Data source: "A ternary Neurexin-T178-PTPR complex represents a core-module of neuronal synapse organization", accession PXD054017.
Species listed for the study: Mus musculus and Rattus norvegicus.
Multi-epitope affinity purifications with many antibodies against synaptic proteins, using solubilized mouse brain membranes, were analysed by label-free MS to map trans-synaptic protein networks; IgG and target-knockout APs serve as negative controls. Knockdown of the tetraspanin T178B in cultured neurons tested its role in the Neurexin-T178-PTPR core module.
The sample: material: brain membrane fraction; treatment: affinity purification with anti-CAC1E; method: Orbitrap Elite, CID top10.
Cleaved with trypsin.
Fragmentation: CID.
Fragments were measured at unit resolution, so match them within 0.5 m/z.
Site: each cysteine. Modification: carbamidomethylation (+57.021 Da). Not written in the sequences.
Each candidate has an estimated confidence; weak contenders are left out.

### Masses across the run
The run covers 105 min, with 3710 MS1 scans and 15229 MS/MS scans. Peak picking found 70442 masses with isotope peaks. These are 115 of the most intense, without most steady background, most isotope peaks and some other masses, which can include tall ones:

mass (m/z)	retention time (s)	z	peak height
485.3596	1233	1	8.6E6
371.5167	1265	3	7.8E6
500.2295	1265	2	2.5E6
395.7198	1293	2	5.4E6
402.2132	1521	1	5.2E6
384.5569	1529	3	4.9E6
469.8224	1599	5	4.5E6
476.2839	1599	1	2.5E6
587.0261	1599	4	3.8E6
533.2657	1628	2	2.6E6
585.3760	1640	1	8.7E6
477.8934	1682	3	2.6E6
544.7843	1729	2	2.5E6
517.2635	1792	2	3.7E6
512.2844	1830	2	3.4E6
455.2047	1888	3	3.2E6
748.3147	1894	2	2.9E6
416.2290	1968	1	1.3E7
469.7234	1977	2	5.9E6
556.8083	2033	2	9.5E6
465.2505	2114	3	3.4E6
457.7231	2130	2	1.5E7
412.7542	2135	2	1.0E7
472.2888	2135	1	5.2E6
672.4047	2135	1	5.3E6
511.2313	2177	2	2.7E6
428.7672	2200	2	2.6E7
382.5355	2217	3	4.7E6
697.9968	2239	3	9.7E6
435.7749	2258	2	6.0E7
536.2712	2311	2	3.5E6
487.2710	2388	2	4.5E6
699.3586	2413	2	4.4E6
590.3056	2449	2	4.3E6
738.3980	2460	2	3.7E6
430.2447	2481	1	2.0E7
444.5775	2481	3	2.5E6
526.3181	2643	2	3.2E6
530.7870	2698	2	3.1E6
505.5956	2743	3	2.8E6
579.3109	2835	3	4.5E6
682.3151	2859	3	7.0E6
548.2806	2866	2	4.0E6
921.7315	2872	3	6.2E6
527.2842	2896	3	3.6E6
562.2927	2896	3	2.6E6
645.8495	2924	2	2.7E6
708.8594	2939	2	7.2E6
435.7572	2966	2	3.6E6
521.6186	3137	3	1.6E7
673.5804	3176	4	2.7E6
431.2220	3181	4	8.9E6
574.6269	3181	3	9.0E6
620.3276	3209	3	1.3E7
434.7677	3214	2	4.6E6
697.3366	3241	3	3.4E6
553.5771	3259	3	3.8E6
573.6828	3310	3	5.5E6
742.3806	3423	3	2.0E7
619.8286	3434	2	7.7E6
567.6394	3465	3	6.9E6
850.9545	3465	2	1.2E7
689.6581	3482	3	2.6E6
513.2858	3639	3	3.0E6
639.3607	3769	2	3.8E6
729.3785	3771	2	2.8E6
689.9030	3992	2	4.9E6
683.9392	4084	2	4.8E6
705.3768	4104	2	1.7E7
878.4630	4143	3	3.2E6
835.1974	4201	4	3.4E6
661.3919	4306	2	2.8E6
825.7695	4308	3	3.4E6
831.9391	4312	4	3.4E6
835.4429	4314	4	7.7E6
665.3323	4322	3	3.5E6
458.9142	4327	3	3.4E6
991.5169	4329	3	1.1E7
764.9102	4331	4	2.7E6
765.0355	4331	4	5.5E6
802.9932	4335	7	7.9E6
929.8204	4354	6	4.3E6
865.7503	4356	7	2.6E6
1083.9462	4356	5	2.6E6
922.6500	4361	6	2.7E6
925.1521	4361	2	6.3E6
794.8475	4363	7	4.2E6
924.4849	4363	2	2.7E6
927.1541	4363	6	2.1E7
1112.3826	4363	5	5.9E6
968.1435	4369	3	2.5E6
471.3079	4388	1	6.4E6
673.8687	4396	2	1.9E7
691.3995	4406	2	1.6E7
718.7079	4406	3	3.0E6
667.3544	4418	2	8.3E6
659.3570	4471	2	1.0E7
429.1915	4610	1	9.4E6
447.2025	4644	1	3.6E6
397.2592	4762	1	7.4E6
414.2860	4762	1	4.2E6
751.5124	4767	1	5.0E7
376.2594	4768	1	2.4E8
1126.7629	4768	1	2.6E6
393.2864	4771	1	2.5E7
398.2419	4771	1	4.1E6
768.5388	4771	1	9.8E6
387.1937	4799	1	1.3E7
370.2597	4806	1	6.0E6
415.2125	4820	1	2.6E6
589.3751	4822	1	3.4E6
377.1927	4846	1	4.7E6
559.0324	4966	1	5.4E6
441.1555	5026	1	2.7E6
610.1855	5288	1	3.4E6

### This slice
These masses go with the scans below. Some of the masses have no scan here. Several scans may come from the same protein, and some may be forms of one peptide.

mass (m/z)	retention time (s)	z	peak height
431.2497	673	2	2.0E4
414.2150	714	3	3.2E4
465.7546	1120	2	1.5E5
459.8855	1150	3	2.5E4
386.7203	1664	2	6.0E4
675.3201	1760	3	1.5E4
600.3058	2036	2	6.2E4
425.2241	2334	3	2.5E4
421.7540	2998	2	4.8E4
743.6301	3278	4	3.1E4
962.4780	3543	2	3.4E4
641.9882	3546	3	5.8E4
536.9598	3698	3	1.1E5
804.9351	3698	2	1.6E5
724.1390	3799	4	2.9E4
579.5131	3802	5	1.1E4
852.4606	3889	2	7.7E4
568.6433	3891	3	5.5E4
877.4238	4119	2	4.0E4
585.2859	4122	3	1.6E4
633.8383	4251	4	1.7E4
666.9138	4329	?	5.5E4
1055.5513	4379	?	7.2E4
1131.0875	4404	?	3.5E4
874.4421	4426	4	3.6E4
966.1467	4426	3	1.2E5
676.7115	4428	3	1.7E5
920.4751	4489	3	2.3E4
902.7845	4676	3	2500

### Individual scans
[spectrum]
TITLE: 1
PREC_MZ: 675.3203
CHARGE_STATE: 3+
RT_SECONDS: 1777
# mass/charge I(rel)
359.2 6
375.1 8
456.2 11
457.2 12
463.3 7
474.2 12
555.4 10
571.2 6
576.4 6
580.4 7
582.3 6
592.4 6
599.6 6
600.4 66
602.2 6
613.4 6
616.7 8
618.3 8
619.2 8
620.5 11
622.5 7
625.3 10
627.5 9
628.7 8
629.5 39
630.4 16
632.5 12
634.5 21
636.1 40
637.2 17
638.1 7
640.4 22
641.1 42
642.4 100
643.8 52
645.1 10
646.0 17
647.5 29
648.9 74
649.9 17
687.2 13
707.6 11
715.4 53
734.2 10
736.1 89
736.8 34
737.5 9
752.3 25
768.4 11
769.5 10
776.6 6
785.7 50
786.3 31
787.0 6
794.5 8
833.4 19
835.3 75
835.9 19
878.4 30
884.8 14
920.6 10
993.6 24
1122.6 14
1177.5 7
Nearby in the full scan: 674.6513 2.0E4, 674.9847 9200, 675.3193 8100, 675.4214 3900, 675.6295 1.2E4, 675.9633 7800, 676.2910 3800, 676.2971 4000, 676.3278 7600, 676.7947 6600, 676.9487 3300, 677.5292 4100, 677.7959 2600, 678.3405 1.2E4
Peak assignments: no assignments
Proposed sequence: none found

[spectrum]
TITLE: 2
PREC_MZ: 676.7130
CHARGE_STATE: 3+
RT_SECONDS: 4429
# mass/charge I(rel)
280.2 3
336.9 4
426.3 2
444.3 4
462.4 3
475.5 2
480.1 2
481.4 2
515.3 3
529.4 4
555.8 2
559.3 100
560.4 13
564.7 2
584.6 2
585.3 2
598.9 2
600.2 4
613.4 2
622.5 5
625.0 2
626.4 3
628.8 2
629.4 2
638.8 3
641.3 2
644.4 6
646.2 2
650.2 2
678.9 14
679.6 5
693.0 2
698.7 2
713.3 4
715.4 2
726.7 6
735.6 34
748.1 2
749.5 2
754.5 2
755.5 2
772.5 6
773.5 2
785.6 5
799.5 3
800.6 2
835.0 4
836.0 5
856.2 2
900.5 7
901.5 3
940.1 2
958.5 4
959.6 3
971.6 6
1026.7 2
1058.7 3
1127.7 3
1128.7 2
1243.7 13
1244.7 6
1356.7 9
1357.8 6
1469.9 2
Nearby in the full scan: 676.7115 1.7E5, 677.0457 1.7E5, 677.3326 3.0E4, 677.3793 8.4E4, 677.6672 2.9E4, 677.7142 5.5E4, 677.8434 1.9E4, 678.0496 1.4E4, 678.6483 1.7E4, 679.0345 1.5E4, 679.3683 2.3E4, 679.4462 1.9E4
Peak assignments: 462.4 y4 | 559.3 y5 +P | 280.2 y5 2+ | 336.9 y6 2+ +L | 785.6 y7 +I | 900.5 y8 +D | 971.6 y9 +A | 749.5 y13 2+ | 644.4 b7 | 772.5 b8 +Q | 958.5 b9 +W | 529.4 b10 2+ +V | 564.7 b11 2+ +A | 1243.7 b12 +D | 622.5 b12 2+ | 1356.7 b13 +I | 678.9 b13 2+ | 1469.9 b14 +L | 735.6 b14 2+ | 426.3 b5-H2O | 626.4 b7-H2O | 754.5 b8-H2O | 613.4 b12-H2O 2+ | 560.4 y5 13C | 773.5 b8 13C | 901.5 y8 13C | 959.6 b9 13C | 1244.7 b12 13C | 1357.8 b13 13C
Proposed sequence: ASALTSLQWVADILPSSIR (confidence 0.99)
Source protein: Delphilin (Grid2ip, Q0QWG9, Mus musculus)

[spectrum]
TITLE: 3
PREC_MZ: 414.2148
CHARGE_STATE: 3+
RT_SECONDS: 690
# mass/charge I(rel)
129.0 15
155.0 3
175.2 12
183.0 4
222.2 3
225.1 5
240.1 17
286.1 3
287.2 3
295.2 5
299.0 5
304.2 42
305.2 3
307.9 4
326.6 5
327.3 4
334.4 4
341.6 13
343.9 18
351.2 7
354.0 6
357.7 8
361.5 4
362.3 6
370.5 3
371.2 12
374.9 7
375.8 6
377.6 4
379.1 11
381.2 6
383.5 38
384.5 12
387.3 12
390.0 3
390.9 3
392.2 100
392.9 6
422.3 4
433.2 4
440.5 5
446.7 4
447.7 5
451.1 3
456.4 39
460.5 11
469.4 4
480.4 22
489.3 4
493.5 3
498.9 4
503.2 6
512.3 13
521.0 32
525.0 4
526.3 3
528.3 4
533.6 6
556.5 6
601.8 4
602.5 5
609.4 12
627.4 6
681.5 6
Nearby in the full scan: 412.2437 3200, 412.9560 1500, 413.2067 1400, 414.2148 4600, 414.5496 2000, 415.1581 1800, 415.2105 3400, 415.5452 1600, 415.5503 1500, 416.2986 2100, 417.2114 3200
Peak assignments: 175.2 y1 +R | 304.2 y2 +E | 433.2 y3 +E | 343.9 y5 2+ +PR | 392.2 y6 2+ +P | 456.4 y7 2+ +K | 521.0 y8 2+ +E | 371.2 y9 3+ +A | 460.5 b8-H2O 2+
Proposed sequence: EAEKPPREER (confidence 0.99)
Source protein: SH3 and multiple ankyrin repeat domains protein 3 (Shank3, Q4ACU6, Mus musculus)

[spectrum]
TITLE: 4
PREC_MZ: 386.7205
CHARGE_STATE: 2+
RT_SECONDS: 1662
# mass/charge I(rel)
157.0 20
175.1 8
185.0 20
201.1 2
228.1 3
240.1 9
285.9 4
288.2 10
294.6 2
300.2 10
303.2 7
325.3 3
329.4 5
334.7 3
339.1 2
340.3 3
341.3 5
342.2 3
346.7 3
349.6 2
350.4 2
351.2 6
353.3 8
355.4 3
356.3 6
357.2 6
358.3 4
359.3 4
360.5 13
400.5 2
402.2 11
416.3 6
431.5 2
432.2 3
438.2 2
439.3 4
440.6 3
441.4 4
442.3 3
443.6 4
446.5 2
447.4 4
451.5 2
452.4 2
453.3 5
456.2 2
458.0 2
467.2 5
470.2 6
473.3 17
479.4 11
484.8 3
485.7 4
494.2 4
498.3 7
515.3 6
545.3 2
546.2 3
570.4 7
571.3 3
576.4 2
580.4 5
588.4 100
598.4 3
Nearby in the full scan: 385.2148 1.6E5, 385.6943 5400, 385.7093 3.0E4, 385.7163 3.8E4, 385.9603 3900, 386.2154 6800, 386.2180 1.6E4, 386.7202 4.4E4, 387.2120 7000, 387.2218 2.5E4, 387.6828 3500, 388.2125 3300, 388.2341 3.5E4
Peak assignments: 175.1 y1 +R | 303.2 y2 +Q | 416.3 y3 +L | 473.3 y4 +G | 588.4 y5 +D | 185.0 b2 +AL | 300.2 b3 +D | 470.2 b5 +GL | 598.4 b6 +Q | 339.1 b4-H2O | 157.0 y1-H2O or a2
Proposed sequence: ALDGLQR (confidence 0.99)
Source protein: Delphilin (Grid2ip, Q0QWG9, Mus musculus)

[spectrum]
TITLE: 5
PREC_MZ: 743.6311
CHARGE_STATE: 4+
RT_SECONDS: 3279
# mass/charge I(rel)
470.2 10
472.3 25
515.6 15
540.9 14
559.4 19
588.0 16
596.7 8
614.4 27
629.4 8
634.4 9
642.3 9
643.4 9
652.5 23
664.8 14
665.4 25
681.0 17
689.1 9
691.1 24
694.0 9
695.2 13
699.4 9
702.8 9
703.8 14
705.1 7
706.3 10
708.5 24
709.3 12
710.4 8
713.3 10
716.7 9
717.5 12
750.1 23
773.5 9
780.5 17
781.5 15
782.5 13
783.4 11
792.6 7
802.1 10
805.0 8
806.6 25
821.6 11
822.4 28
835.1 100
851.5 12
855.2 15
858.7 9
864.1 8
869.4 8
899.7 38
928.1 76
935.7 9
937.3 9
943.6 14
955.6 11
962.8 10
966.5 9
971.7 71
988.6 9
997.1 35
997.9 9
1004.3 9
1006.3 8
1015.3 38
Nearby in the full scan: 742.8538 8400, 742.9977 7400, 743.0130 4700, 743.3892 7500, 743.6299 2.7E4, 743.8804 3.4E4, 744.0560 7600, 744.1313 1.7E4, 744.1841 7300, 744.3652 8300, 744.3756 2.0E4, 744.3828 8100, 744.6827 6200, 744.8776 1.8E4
Peak assignments: 869.4 y8 | 966.5 y9 +P | 750.1 y15 2+ | 806.6 y16 2+ +L | 835.1 y17 2+ +G | 899.7 y18 2+ +E | 928.1 y19 2+ +G | 971.7 y20 2+ +S | 1015.3 y21 2+ +S | 665.4 b7 | 780.5 b8 +D | 943.6 b9 +Y | 588.0 b12 2+ +SSG | 652.5 b13 2+ +E | 864.1 b18-H2O 2+
Proposed sequence: GPRPGSLDYSSGEGLGLTFGGPSPGPVKER (confidence 0.99)
Source protein: SH3 and multiple ankyrin repeat domains protein 3 (Shank3, Q4ACU6, Mus musculus)

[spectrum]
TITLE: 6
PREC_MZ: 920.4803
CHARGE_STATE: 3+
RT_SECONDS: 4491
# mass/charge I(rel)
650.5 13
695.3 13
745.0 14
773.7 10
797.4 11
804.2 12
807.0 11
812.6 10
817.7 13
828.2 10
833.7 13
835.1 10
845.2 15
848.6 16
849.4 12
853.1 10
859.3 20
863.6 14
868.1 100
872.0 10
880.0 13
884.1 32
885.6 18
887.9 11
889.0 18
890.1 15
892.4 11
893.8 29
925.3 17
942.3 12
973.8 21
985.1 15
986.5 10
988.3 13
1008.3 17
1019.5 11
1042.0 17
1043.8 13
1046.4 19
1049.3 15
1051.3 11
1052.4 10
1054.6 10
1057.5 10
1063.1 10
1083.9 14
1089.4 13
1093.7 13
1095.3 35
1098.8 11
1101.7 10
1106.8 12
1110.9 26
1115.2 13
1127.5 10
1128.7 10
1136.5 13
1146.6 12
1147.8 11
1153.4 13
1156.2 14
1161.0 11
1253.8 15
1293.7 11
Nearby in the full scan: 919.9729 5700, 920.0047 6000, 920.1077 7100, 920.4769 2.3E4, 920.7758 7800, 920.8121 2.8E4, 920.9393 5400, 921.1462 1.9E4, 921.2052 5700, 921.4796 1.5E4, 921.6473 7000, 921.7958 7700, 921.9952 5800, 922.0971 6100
Peak assignments: no assignments
Proposed sequence: no confident match

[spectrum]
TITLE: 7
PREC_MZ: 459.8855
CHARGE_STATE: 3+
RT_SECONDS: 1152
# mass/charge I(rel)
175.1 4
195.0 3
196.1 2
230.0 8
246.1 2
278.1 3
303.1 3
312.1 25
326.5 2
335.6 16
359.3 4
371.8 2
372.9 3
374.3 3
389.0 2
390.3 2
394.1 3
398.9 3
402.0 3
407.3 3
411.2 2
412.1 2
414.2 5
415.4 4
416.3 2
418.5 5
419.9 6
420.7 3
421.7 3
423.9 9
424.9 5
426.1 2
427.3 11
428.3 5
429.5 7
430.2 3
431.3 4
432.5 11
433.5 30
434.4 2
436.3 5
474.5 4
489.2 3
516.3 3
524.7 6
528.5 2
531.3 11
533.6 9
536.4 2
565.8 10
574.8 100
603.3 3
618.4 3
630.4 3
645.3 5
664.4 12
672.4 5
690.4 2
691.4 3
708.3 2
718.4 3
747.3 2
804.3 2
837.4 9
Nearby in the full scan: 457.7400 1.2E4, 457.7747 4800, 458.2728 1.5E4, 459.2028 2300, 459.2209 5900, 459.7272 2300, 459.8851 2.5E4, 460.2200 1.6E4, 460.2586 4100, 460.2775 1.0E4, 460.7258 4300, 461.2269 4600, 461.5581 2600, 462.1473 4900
Peak assignments: no assignments
Proposed sequence: unknown

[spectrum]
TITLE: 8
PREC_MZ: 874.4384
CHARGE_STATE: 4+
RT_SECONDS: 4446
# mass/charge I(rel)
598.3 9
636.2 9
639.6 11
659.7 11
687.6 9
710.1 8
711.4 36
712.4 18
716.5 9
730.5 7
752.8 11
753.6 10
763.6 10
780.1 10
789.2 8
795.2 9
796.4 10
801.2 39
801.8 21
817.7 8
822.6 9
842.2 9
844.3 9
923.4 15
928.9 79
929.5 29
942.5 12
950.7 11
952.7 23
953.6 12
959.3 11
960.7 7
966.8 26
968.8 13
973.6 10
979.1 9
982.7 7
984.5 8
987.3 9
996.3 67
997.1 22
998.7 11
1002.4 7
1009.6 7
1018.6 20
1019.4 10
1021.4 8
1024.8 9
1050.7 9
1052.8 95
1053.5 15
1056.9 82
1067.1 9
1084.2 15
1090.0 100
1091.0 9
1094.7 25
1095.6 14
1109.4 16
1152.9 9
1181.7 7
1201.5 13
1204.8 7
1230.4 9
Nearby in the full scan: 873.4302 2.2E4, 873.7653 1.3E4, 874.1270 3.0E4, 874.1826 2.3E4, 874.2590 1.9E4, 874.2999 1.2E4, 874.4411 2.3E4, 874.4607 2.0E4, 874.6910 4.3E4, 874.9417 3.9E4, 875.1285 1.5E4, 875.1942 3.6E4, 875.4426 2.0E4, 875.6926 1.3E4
Peak assignments: 1204.8 y10 | 730.5 y13 2+ +AAI | 952.7 y17 2+ | 996.3 y18 2+ +S | 1052.8 y19 2+ +L | 1152.9 y21 2+ +SI | 801.2 y22 3+ +P | 928.9 y27 3+ | 1056.9 y30 3+ +NRL | 598.3 b5 | 711.4 b6 +L | 1021.4 b29 3+ | 796.4 b16 2+ or y7-NH3 | 1018.6 b20 2+ or y29 3+ | 1090.0 b22 2+ or y31 3+ | 712.4 b6 13C
Proposed sequence: DLVNRLPGGN[Deamidated]GPSILSDETVAAICCALHEVTSK (confidence 0.65); else DLVN[Deamidated]RLPGGNGPSILSDETVAAICCALHEVTSK (confidence 0.15)
The peaks do not settle the modification site.
Source protein: Plakophilin-4 (Pkp4, Q68FH0, Mus musculus), if the peptide is right

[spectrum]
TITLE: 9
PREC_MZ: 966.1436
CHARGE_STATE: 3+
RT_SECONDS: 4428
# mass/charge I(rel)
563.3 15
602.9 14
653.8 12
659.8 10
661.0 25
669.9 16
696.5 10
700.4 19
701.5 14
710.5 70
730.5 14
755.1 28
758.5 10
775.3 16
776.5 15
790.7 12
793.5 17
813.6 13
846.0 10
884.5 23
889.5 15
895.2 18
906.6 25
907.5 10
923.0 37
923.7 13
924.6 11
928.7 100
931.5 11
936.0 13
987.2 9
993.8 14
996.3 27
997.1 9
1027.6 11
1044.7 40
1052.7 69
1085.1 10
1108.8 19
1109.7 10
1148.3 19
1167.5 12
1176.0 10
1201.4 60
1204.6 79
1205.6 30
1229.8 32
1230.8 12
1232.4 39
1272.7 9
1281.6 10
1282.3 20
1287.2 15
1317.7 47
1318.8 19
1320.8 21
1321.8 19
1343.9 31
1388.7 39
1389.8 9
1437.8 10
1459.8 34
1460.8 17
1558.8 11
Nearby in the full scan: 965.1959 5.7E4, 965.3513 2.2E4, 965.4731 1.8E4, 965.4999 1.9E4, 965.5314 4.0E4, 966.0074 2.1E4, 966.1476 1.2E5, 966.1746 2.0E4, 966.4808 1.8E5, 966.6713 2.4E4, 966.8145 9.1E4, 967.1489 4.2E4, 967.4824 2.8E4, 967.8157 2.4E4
Peak assignments: 563.3 y5 | 700.4 y6 +H | 813.6 y7 +L | 884.5 y8 +A | 1044.7 y9 +C | 1204.6 y10 +C | 602.9 y10 2+ | 1317.7 y11 +I | 1388.7 y12 +A | 1459.8 y13 +A | 730.5 y13 2+ | 1558.8 y14 +V | 895.2 y16 2+ +ET | 996.3 y18 2+ +SD | 1052.7 y19 2+ +L | 1201.4 y22 2+ +PSI | 1229.8 y23 2+ +G | 1343.9 y26 2+ +GGN | 928.7 y27 3+ +P | 793.5 b9 | 906.6 b10 +L | 669.9 b14 2+ | 1437.8 b15 +V | 755.1 b16 2+ +A | 790.7 b17 2+ +A | 1167.5 b23 2+ | 1232.4 b24 2+ +E | 1281.6 b25 2+ +V | 987.2 y18-H2O 2+ | 661.0 b14-H2O 2+ | 710.5 b15-H2O 2+ | 1272.7 b25-H2O 2+ | 907.5 b10 13C | 1205.6 y10 13C | 1318.8 y11 13C | 1389.8 y12 13C | 1460.8 y13 13C
Proposed sequence: LPGGNGPSILSDETVAAICCALHEVTSK (confidence 0.99)
Source protein: Plakophilin-4 (Pkp4, Q68FH0, Mus musculus)

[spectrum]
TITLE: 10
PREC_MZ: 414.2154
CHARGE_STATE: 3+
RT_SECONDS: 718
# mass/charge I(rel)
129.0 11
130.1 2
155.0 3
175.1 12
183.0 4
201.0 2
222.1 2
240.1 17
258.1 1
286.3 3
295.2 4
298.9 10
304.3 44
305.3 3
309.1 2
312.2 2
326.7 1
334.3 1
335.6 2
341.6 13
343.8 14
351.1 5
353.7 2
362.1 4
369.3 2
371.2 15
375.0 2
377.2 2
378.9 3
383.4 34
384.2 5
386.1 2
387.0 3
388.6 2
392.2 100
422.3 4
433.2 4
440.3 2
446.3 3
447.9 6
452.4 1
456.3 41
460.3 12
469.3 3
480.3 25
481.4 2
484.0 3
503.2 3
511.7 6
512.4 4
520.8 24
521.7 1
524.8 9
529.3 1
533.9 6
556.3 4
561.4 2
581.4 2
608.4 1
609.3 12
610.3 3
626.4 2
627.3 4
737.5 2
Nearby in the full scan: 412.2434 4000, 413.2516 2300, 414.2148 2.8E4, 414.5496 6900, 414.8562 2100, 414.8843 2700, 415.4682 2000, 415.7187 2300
The same precursor as scan 3 and at about the same time. Shared peaks include scan 3's y1, y2, y3, y5 2+, y6 2+, y7 2+, y8 2+ and y9 3+.
Peak assignments: 175.1 y1 +R | 304.3 y2 +E | 433.2 y3 +E | 343.8 y5 2+ +PR | 392.2 y6 2+ +P | 456.3 y7 2+ +K | 520.8 y8 2+ +E | 556.3 y9 2+ +A | 371.2 y9 3+ | 469.3 b8 2+ | 533.9 b9 2+ +E | 383.4 y6-H2O 2+ | 183.0 b2-H2O | 460.3 b8-H2O 2+ | 524.8 b9-H2O 2+
Proposed sequence: EAEKPPREER (confidence 0.99)
Source protein: SH3 and multiple ankyrin repeat domains protein 3 (Shank3, Q4ACU6, Mus musculus)

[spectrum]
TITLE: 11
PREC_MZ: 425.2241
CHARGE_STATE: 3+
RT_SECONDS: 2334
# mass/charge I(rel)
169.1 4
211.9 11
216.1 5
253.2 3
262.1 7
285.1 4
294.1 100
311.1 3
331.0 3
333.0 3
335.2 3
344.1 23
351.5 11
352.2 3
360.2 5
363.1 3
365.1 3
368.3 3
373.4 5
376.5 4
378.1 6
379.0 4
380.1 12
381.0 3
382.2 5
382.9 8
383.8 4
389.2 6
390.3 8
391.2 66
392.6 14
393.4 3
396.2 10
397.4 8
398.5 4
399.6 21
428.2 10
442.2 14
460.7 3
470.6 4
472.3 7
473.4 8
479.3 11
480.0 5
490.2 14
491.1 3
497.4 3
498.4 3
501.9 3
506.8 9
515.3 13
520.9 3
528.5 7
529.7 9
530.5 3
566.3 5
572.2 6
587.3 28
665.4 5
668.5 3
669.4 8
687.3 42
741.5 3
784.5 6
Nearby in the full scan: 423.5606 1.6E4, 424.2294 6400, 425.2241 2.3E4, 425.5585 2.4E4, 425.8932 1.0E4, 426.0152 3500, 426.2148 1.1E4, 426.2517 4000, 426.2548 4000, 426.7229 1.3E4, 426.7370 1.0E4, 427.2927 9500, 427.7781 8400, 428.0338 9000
Peak assignments: 262.1 y2 +SR | 391.2 y3 +E | 490.2 y4 +V | 587.3 y5 +P | 294.1 y5 2+ | 351.5 y6 2+ +D | 380.1 y7 2+ +G | 529.7 y9 2+ +LW | 396.2 y10 3+ +K | 216.1 b2 +SK | 515.3 b4 +LW | 687.3 b6 +GD | 344.1 b6 2+ | 392.6 b7 2+ +P | 442.2 b8 2+ +V | 506.8 b9 2+ +E | 491.1 y4 13C
Proposed sequence: SKLWGDPVESR (confidence 0.99)
Source protein: SH3 and multiple ankyrin repeat domains protein 3 (Shank3, Q4ACU6, Mus musculus)

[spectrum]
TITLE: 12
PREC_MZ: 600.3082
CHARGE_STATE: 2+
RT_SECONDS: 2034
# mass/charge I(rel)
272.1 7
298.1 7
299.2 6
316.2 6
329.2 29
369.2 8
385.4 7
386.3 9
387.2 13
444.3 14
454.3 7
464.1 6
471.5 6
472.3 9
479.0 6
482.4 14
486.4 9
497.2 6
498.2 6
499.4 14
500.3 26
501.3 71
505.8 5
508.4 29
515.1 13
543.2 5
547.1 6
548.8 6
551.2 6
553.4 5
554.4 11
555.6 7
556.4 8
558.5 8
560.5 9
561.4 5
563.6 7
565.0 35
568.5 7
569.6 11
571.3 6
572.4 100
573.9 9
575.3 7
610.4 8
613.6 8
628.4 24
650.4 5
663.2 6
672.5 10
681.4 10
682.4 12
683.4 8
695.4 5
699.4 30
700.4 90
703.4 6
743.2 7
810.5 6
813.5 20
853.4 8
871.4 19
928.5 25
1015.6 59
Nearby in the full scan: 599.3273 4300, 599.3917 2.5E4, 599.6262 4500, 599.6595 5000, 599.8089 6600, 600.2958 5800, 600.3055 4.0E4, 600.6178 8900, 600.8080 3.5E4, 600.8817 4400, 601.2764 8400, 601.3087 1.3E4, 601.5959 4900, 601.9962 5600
Peak assignments: 329.2 y3 +GPR | 444.3 y4 +D | 501.3 y5 +G | 572.4 y6 +A | 700.4 y7 +Q | 813.5 y8 +L | 1015.6 y10 +SD | 508.4 y10 2+ | 565.0 y11 2+ +L | 387.2 b4 | 500.3 b5 +L | 628.4 b6 +Q | 699.4 b7 +A | 871.4 b9 +GD | 554.4 y6-H2O | 499.4 y10-H2O 2+ | 369.2 b4-H2O | 482.4 b5-H2O | 610.4 b6-H2O | 681.4 b7-H2O | 853.4 b9-H2O | 472.3 a5 | 682.4 b7-NH3 or y7-H2O | 928.5 y9 or b10
Proposed sequence: ALSDLQAGDGPR (confidence 0.99)
Source protein: Delphilin (Grid2ip, Q0QWG9, Mus musculus)

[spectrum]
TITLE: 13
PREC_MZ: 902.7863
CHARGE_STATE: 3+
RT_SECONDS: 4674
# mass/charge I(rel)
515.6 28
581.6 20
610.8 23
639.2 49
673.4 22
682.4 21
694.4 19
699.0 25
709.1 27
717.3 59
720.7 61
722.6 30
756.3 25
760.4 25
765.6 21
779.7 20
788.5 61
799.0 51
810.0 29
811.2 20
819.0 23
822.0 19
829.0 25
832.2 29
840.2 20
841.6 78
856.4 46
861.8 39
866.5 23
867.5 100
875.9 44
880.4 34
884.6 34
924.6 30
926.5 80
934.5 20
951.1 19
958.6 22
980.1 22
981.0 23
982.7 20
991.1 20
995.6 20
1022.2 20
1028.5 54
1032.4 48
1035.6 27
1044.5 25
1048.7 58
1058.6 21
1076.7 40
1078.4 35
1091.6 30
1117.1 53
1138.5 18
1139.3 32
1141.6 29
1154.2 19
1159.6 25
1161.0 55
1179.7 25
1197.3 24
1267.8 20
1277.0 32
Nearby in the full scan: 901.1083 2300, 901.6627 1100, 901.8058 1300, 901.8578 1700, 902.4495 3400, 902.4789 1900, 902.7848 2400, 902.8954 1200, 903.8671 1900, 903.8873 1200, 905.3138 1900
Peak assignments: no assignments
Proposed sequence: unknown

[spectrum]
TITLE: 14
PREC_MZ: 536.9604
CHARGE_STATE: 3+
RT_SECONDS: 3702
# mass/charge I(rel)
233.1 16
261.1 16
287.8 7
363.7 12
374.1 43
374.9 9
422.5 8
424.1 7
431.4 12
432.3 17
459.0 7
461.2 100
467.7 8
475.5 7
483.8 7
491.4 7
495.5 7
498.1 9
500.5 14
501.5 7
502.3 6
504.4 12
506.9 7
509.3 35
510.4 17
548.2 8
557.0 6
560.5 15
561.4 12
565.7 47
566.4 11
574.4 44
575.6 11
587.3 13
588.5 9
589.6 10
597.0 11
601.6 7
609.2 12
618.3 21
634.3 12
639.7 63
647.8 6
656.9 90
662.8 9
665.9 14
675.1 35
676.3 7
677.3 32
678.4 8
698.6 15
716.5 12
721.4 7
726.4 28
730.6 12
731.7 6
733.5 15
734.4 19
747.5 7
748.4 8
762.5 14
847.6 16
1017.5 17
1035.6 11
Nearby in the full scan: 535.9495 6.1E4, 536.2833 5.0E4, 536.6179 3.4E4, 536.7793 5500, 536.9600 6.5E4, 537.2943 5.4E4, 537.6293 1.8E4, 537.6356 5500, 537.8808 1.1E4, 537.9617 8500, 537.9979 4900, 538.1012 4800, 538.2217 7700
Peak assignments: 374.1 y3 +AQR | 461.2 y4 +S | 574.4 y5 +I | 287.8 y5 2+ | 762.5 y7 +ST | 675.1 y13 2+ | 748.4 y14 2+ +F | 261.1 b2 +LF | 548.2 b5 +SSL | 734.4 b7 +GE | 847.6 b8 +L | 467.7 b9 2+ +S | 1035.6 b10 +T | 618.3 b12 2+ +IS | 587.3 b6-H2O | 459.0 b9-H2O 2+ | 1017.5 b10-H2O | 509.3 b10-H2O 2+ | 565.7 b11-H2O 2+ | 233.1 a2
Proposed sequence: LFSSLGELSTISAQR (confidence 0.99)
Source protein: SH3 and multiple ankyrin repeat domains protein 3 (Shank3, Q4ACU6, Mus musculus)

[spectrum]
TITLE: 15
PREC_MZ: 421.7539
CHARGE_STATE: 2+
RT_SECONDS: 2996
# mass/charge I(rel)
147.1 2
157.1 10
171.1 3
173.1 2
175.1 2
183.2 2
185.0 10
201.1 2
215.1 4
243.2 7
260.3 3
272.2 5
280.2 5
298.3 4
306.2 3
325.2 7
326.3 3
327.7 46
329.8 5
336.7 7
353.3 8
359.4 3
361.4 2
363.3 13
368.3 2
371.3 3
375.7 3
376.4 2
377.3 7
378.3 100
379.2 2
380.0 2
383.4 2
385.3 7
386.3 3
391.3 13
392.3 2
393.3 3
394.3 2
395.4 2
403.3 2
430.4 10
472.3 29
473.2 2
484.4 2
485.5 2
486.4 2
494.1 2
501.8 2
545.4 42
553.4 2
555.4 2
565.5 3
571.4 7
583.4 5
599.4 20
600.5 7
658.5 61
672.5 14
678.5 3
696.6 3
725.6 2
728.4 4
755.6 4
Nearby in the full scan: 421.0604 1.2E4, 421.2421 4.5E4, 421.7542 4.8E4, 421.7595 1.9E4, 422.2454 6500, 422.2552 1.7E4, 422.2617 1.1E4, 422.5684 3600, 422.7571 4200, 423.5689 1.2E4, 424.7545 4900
Peak assignments: 147.1 y1 +K | 260.3 y2 +L | 359.4 y3 +V | 430.4 y4 +A | 545.4 y5 +D | 658.5 y6 +L | 755.6 y7 +P | 378.3 y7 2+ | 185.0 b2 +SP | 298.3 b3 +L | 484.4 b5 +DA | 583.4 b6 +V | 696.6 b7 +L | 280.2 b3-H2O | 678.5 b7-H2O | 157.1 a2
Proposed sequence: SPLDAVLK (confidence 0.99)
Source protein: Voltage-dependent N-type calcium channel subunit alpha (Cacna1b, A2AIR7, Mus musculus)

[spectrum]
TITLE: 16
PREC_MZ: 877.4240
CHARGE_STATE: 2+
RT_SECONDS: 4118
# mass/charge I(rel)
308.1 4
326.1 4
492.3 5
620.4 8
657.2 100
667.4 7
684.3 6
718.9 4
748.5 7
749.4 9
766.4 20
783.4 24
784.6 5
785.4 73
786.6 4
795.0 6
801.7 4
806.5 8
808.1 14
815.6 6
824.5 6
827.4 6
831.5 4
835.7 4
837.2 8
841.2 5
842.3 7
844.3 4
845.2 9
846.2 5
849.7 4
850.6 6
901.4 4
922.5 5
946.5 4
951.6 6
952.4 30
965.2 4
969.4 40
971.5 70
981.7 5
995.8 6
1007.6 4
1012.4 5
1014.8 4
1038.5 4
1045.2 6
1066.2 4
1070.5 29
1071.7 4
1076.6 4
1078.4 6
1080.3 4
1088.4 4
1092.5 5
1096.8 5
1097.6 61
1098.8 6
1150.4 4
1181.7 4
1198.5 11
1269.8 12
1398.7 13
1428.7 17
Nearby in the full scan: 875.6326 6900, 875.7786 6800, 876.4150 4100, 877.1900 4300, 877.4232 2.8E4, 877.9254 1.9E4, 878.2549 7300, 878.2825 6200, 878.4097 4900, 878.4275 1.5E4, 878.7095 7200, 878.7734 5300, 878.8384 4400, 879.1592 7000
Peak assignments: 326.1 y2 +CF | 657.2 y5 +PSF | 785.4 y6 +K | 971.5 y7 +W | 1070.5 y8 +V | 1198.5 y9 +Q | 1269.8 y10 +A | 1398.7 y11 +E | 684.3 b7 | 783.4 b8 +V | 969.4 b9 +W | 1097.6 b10 +K | 1428.7 b13 +PSF | 308.1 y2-H2O | 667.4 b7-NH3 | 766.4 b8-NH3 | 951.6 b9-H2O | 952.4 b9-NH3 | 784.6 b8 13C | 1071.7 y8 13C
Proposed sequence: NAGIEAQVWKPSFCF (confidence 0.99)
Source protein: Synaptopodin (Synpo, Q8CC35, Mus musculus)

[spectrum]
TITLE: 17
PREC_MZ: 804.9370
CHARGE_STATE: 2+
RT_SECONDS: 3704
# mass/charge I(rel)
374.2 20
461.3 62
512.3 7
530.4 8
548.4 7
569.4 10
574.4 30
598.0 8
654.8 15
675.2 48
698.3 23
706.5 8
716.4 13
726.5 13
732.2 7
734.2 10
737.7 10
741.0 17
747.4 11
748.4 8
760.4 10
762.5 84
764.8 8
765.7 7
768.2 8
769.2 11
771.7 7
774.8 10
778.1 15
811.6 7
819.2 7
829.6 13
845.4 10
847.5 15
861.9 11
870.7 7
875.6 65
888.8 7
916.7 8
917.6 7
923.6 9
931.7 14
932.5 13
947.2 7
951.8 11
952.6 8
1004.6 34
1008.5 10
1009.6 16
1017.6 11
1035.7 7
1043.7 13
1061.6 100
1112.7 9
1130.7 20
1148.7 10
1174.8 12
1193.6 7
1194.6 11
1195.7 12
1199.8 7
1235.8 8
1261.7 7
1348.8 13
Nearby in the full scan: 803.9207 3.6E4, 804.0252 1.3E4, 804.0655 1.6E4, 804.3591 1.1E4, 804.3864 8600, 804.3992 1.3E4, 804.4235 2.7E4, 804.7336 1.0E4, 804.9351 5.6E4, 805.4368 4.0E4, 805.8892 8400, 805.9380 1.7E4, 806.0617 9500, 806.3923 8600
Same neutral mass as scan 14, at another charge and at about the same time. Shared peaks include scan 14's b5, b8, b10, y3, y4, y5 and y7.
Peak assignments: 374.2 y3 +AQR | 461.3 y4 +S | 574.4 y5 +I | 762.5 y7 +ST | 875.6 y8 +L | 1004.6 y9 +E | 1061.6 y10 +G | 1174.8 y11 +L | 1261.7 y12 +S | 1348.8 y13 +S | 548.4 b5 | 847.5 b8 +GEL | 1035.7 b10 +ST | 1148.7 b11 +I | 1235.8 b12 +S | 530.4 b5-H2O | 716.4 b7-H2O | 829.6 b8-H2O | 1017.6 b10-H2O | 1130.7 b11-H2O | 675.2 y13 2+ or y6
Proposed sequence: LFSSLGELSTISAQR (confidence 0.99)
Source protein: SH3 and multiple ankyrin repeat domains protein 3 (Shank3, Q4ACU6, Mus musculus)

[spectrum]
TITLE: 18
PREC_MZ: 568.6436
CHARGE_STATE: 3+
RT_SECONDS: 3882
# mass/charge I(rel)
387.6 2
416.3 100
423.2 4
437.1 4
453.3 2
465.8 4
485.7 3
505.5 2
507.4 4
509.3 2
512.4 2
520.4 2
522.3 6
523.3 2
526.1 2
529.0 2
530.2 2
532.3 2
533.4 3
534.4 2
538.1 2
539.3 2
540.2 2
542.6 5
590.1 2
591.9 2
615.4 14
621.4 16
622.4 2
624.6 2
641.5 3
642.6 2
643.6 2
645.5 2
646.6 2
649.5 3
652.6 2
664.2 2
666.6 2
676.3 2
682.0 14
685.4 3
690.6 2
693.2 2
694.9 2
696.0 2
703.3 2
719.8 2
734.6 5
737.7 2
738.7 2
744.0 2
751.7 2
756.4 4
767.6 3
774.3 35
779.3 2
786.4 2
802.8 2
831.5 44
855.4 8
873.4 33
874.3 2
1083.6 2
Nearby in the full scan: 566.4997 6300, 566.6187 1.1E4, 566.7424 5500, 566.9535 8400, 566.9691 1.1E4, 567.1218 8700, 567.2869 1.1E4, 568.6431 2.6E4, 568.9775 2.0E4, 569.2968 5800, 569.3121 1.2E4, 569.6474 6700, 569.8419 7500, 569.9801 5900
Peak assignments: 423.2 y3 +YLK | 522.3 y4 +V | 621.4 y5 +V | 734.6 y6 +L | 831.5 y7 +P | 416.3 y7 2+ | 465.8 y8 2+ +V | 767.6 y13 2+ | 774.3 b7 | 873.4 b8 +V | 437.1 b8 2+ | 485.7 b9 2+ +P | 591.9 b11 2+ +LV | 641.5 b12 2+ +V | 523.3 y4 13C | 622.4 y5 13C | 874.3 b8 13C
Proposed sequence: VASEEEEVPLVVYLK (confidence 0.99)
Source protein: Synaptopodin (Synpo, Q8CC35, Mus musculus)

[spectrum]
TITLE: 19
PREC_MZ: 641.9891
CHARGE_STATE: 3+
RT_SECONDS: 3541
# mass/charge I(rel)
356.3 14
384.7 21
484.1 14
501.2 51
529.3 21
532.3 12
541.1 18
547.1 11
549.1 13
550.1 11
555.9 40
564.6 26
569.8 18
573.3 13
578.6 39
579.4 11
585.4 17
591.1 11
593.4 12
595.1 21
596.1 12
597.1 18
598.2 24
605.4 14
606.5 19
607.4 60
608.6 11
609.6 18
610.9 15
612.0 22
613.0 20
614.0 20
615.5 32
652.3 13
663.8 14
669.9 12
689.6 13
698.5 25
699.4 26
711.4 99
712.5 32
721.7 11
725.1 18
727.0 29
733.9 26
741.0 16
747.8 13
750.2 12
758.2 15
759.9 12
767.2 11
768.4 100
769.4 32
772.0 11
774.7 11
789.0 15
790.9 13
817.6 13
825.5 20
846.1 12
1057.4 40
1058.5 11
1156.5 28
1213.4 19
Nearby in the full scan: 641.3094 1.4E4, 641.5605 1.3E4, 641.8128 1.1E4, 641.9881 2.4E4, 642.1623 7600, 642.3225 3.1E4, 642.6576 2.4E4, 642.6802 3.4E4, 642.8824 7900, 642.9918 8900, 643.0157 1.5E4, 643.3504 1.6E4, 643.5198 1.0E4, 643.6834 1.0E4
Peak assignments: 501.2 y5 | 711.4 y7 +PI | 356.3 y7 2+ | 768.4 y8 +G | 384.7 y8 2+ | 699.4 b6 | 1057.4 b9 +WDG | 529.3 b9 2+ | 1156.5 b10 +V | 578.6 b10 2+ | 1213.4 b11 +G | 607.4 b11 2+ | 846.1 b16 2+ | 569.8 b10-H2O 2+ | 598.2 b11-H2O 2+ | 712.5 y7 13C | 769.4 y8 13C | 1058.5 b9 13C
Proposed sequence: TPQEDQWDGVGPIPGLSK (confidence 0.90)
Source protein: Plakophilin-4 (Pkp4, Q68FH0, Mus musculus)

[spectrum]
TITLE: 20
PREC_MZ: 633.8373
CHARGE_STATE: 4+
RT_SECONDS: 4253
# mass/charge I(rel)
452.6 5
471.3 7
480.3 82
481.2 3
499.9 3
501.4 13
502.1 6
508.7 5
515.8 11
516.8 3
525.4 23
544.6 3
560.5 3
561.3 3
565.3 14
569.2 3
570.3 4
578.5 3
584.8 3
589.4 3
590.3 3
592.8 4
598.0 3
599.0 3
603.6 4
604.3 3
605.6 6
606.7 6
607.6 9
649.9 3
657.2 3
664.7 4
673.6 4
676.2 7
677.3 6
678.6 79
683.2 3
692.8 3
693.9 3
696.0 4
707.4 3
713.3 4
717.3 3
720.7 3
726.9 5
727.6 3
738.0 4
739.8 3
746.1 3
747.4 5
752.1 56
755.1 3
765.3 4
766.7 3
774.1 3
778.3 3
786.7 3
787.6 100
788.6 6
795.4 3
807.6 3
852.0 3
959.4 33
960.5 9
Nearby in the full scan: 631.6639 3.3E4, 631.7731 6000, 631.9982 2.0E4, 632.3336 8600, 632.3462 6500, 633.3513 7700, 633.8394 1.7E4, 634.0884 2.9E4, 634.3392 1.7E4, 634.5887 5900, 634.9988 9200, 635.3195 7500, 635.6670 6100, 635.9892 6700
Peak assignments: 561.3 y4 | 747.4 y6 +AD | 959.4 y8 +PD | 480.3 y8 2+ | 515.8 y9 2+ +A | 565.3 b10 2+ | 678.6 b12 2+ +LL | 752.1 b13 2+ +F | 787.6 b14 2+ +A | 525.4 b14 3+ | 960.5 y8 13C
Proposed sequence: RLEPAHLAQLLLFAPDADEEQR (confidence 0.90)
Source protein: Delphilin (Grid2ip, Q0QWG9, Mus musculus)

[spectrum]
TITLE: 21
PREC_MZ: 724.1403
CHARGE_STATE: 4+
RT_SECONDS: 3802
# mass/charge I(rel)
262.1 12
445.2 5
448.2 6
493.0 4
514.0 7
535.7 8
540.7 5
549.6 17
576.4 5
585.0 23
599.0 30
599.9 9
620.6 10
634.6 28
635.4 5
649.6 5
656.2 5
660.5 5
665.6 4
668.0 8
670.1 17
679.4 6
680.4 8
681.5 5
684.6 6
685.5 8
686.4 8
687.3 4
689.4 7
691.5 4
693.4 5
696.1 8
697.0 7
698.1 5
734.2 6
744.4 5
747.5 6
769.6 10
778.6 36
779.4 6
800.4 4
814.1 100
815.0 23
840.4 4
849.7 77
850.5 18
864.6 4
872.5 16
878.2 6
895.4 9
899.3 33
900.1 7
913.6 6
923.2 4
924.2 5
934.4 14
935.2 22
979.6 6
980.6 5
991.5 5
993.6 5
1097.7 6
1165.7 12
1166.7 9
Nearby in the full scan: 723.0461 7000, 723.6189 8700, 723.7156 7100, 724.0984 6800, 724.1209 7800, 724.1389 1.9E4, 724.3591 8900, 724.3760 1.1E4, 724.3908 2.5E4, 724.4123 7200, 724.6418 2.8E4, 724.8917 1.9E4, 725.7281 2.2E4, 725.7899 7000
Peak assignments: 262.1 y2 +SR | 448.2 y4 +AD | 747.5 y7 +IAD | 778.6 y14 2+ | 814.1 y15 2+ +A | 849.7 y16 2+ +A | 899.3 y17 2+ +V | 934.4 y18 2+ +A | 800.4 b7 | 913.6 b8 +I | 1097.7 b10 +LA | 549.6 b10 2+ | 599.0 b11 2+ +V | 634.6 b12 2+ +A | 670.1 b13 2+ +A | 769.6 y14-H2O 2+ | 895.4 b8-H2O
Proposed sequence: KGEKLDEILAVAAEPTLRPDIADADSR (confidence 0.99)
Source protein: SH3 and multiple ankyrin repeat domains protein 3 (Shank3, Q4ACU6, Mus musculus)

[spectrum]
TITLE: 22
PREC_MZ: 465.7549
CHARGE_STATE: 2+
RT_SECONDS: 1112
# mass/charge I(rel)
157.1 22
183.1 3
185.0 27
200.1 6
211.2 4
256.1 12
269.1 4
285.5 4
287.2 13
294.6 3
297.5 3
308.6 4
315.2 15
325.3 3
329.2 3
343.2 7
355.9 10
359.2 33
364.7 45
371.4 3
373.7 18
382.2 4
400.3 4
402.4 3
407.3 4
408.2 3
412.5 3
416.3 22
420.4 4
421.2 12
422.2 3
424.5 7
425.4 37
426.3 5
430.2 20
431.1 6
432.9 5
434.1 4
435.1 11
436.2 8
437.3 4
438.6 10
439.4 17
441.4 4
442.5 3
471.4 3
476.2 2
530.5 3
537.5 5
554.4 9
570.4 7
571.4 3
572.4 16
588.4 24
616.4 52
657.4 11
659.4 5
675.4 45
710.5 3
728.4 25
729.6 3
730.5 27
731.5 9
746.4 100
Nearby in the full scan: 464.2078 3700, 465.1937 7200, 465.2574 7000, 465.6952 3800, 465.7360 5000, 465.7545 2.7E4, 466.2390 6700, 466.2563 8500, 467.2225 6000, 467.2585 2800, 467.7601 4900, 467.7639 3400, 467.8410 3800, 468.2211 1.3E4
Peak assignments: 359.2 y3 +PSR | 588.4 y5 +QT | 675.4 y6 +S | 746.4 y7 +A | 373.7 y7 2+ | 185.0 b2 +AL | 256.1 b3 +A | 343.2 b4 +S | 471.4 b5 +Q | 572.4 b6 +T | 570.4 y5-H2O | 657.4 y6-H2O | 364.7 y7-H2O 2+ | 325.3 b4-H2O | 554.4 b6-H2O | 315.2 a4 | 157.1 a2 or y1-H2O | 728.4 y7-H2O or a8
Proposed sequence: ALASQTPSR (confidence 0.90)
Source protein: SH3 and multiple ankyrin repeat domains protein 3 (Shank3, Q4ACU6, Mus musculus)

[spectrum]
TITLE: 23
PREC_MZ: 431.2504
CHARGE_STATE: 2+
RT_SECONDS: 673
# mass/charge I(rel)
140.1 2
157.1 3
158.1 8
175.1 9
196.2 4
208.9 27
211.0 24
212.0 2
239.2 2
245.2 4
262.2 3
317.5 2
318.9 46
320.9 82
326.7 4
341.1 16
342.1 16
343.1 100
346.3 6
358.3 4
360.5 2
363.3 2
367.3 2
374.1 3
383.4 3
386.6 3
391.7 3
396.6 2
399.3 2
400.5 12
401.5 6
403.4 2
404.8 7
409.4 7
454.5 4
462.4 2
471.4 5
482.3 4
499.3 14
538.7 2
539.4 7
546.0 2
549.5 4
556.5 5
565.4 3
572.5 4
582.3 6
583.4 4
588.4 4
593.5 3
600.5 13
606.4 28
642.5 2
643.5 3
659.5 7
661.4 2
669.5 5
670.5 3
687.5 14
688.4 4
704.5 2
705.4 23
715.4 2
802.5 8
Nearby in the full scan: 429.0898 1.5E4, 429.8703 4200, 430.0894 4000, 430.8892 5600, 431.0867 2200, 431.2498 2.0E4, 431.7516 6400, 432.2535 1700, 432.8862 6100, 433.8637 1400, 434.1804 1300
Peak assignments: 175.1 y1 +R | 262.2 y2 +S | 363.3 y3 +T | 462.4 y4 +V | 606.4 y6 +GS | 705.4 y7 +V | 499.3 b5 | 600.5 b6 +T | 687.5 b7 +S | 158.1 y1-NH3 | 245.2 y2-NH3 | 588.4 y6-H2O | 239.2 b2-NH3 | 482.3 b5-NH3 | 669.5 b7-H2O
Proposed sequence: RVGSVTSR (confidence 0.99)
Source protein: Plakophilin-4 (Pkp4, Q68FH0, Mus musculus)

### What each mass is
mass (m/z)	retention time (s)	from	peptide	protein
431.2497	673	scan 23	RVGSVTSR	Pkp4
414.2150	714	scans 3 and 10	EAEKPPREER	Shank3
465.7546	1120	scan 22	ALASQTPSR	Shank3
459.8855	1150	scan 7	unknown	-
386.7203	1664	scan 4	ALDGLQR	Grid2ip
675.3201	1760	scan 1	unknown	-
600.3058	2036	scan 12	ALSDLQAGDGPR	Grid2ip
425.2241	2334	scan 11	SKLWGDPVESR	Shank3
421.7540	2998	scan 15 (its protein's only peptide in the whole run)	SPLDAVLK	Cacna1b (rests on one peptide)
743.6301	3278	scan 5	GPRPGSLDYSSGEGLGLTFGGPSPGPVKER	Shank3
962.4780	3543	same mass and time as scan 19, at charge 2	TPQEDQWDGVGPIPGLSK	Pkp4
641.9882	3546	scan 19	TPQEDQWDGVGPIPGLSK	Pkp4
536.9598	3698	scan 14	LFSSLGELSTISAQR	Shank3
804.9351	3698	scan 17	LFSSLGELSTISAQR	Shank3
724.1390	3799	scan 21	KGEKLDEILAVAAEPTLRPDIADADSR	Shank3
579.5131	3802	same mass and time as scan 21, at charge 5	KGEKLDEILAVAAEPTLRPDIADADSR	Shank3
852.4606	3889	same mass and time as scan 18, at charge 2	VASEEEEVPLVVYLK	Synpo
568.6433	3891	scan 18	VASEEEEVPLVVYLK	Synpo
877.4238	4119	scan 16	NAGIEAQVWKPSFCF	Synpo
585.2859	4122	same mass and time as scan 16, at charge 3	NAGIEAQVWKPSFCF	Synpo
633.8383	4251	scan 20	RLEPAHLAQLLLFAPDADEEQR	Grid2ip
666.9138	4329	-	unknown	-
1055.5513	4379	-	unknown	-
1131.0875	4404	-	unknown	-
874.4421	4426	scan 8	DLVNRLPGGN[Deamidated]GPSILSDETVAAICCALHEVTSK (uncertain)	Pkp4, if the peptide is right
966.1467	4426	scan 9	LPGGNGPSILSDETVAAICCALHEVTSK	Pkp4
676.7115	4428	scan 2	ASALTSLQWVADILPSSIR	Grid2ip
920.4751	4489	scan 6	unknown	-
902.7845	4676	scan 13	unknown	-

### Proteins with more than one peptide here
- Scans 2, 4, 12 and 20: 4 peptides of Delphilin (Grid2ip, Q0QWG9, Mus musculus). These scans cover residues 361-379, 920-941, 1137-1143 and 1182-1193 of its 1203 residues.
- Scans 3, 5, 10, 11, 14, 17, 21 and 22: 6 peptides of SH3 and multiple ankyrin repeat domains protein 3 (Shank3, Q4ACU6, Mus musculus). These scans cover residues 709-735, 990-1019, 1119-1127, 1177-1186, 1471-1481 and 1536-1550 of its 1730 residues.
- Scans 9, 19 and 23: 3 peptides of Plakophilin-4 (Pkp4, Q68FH0, Mus musculus). These scans cover residues 286-293, 795-812 and 920-947 of its 1190 residues. Scan 8 may belong here too.
- Scans 16 and 18: 2 peptides of Synaptopodin (Synpo, Q8CC35, Mus musculus). These scans cover residues 256-270 and 914-928 of its 929 residues.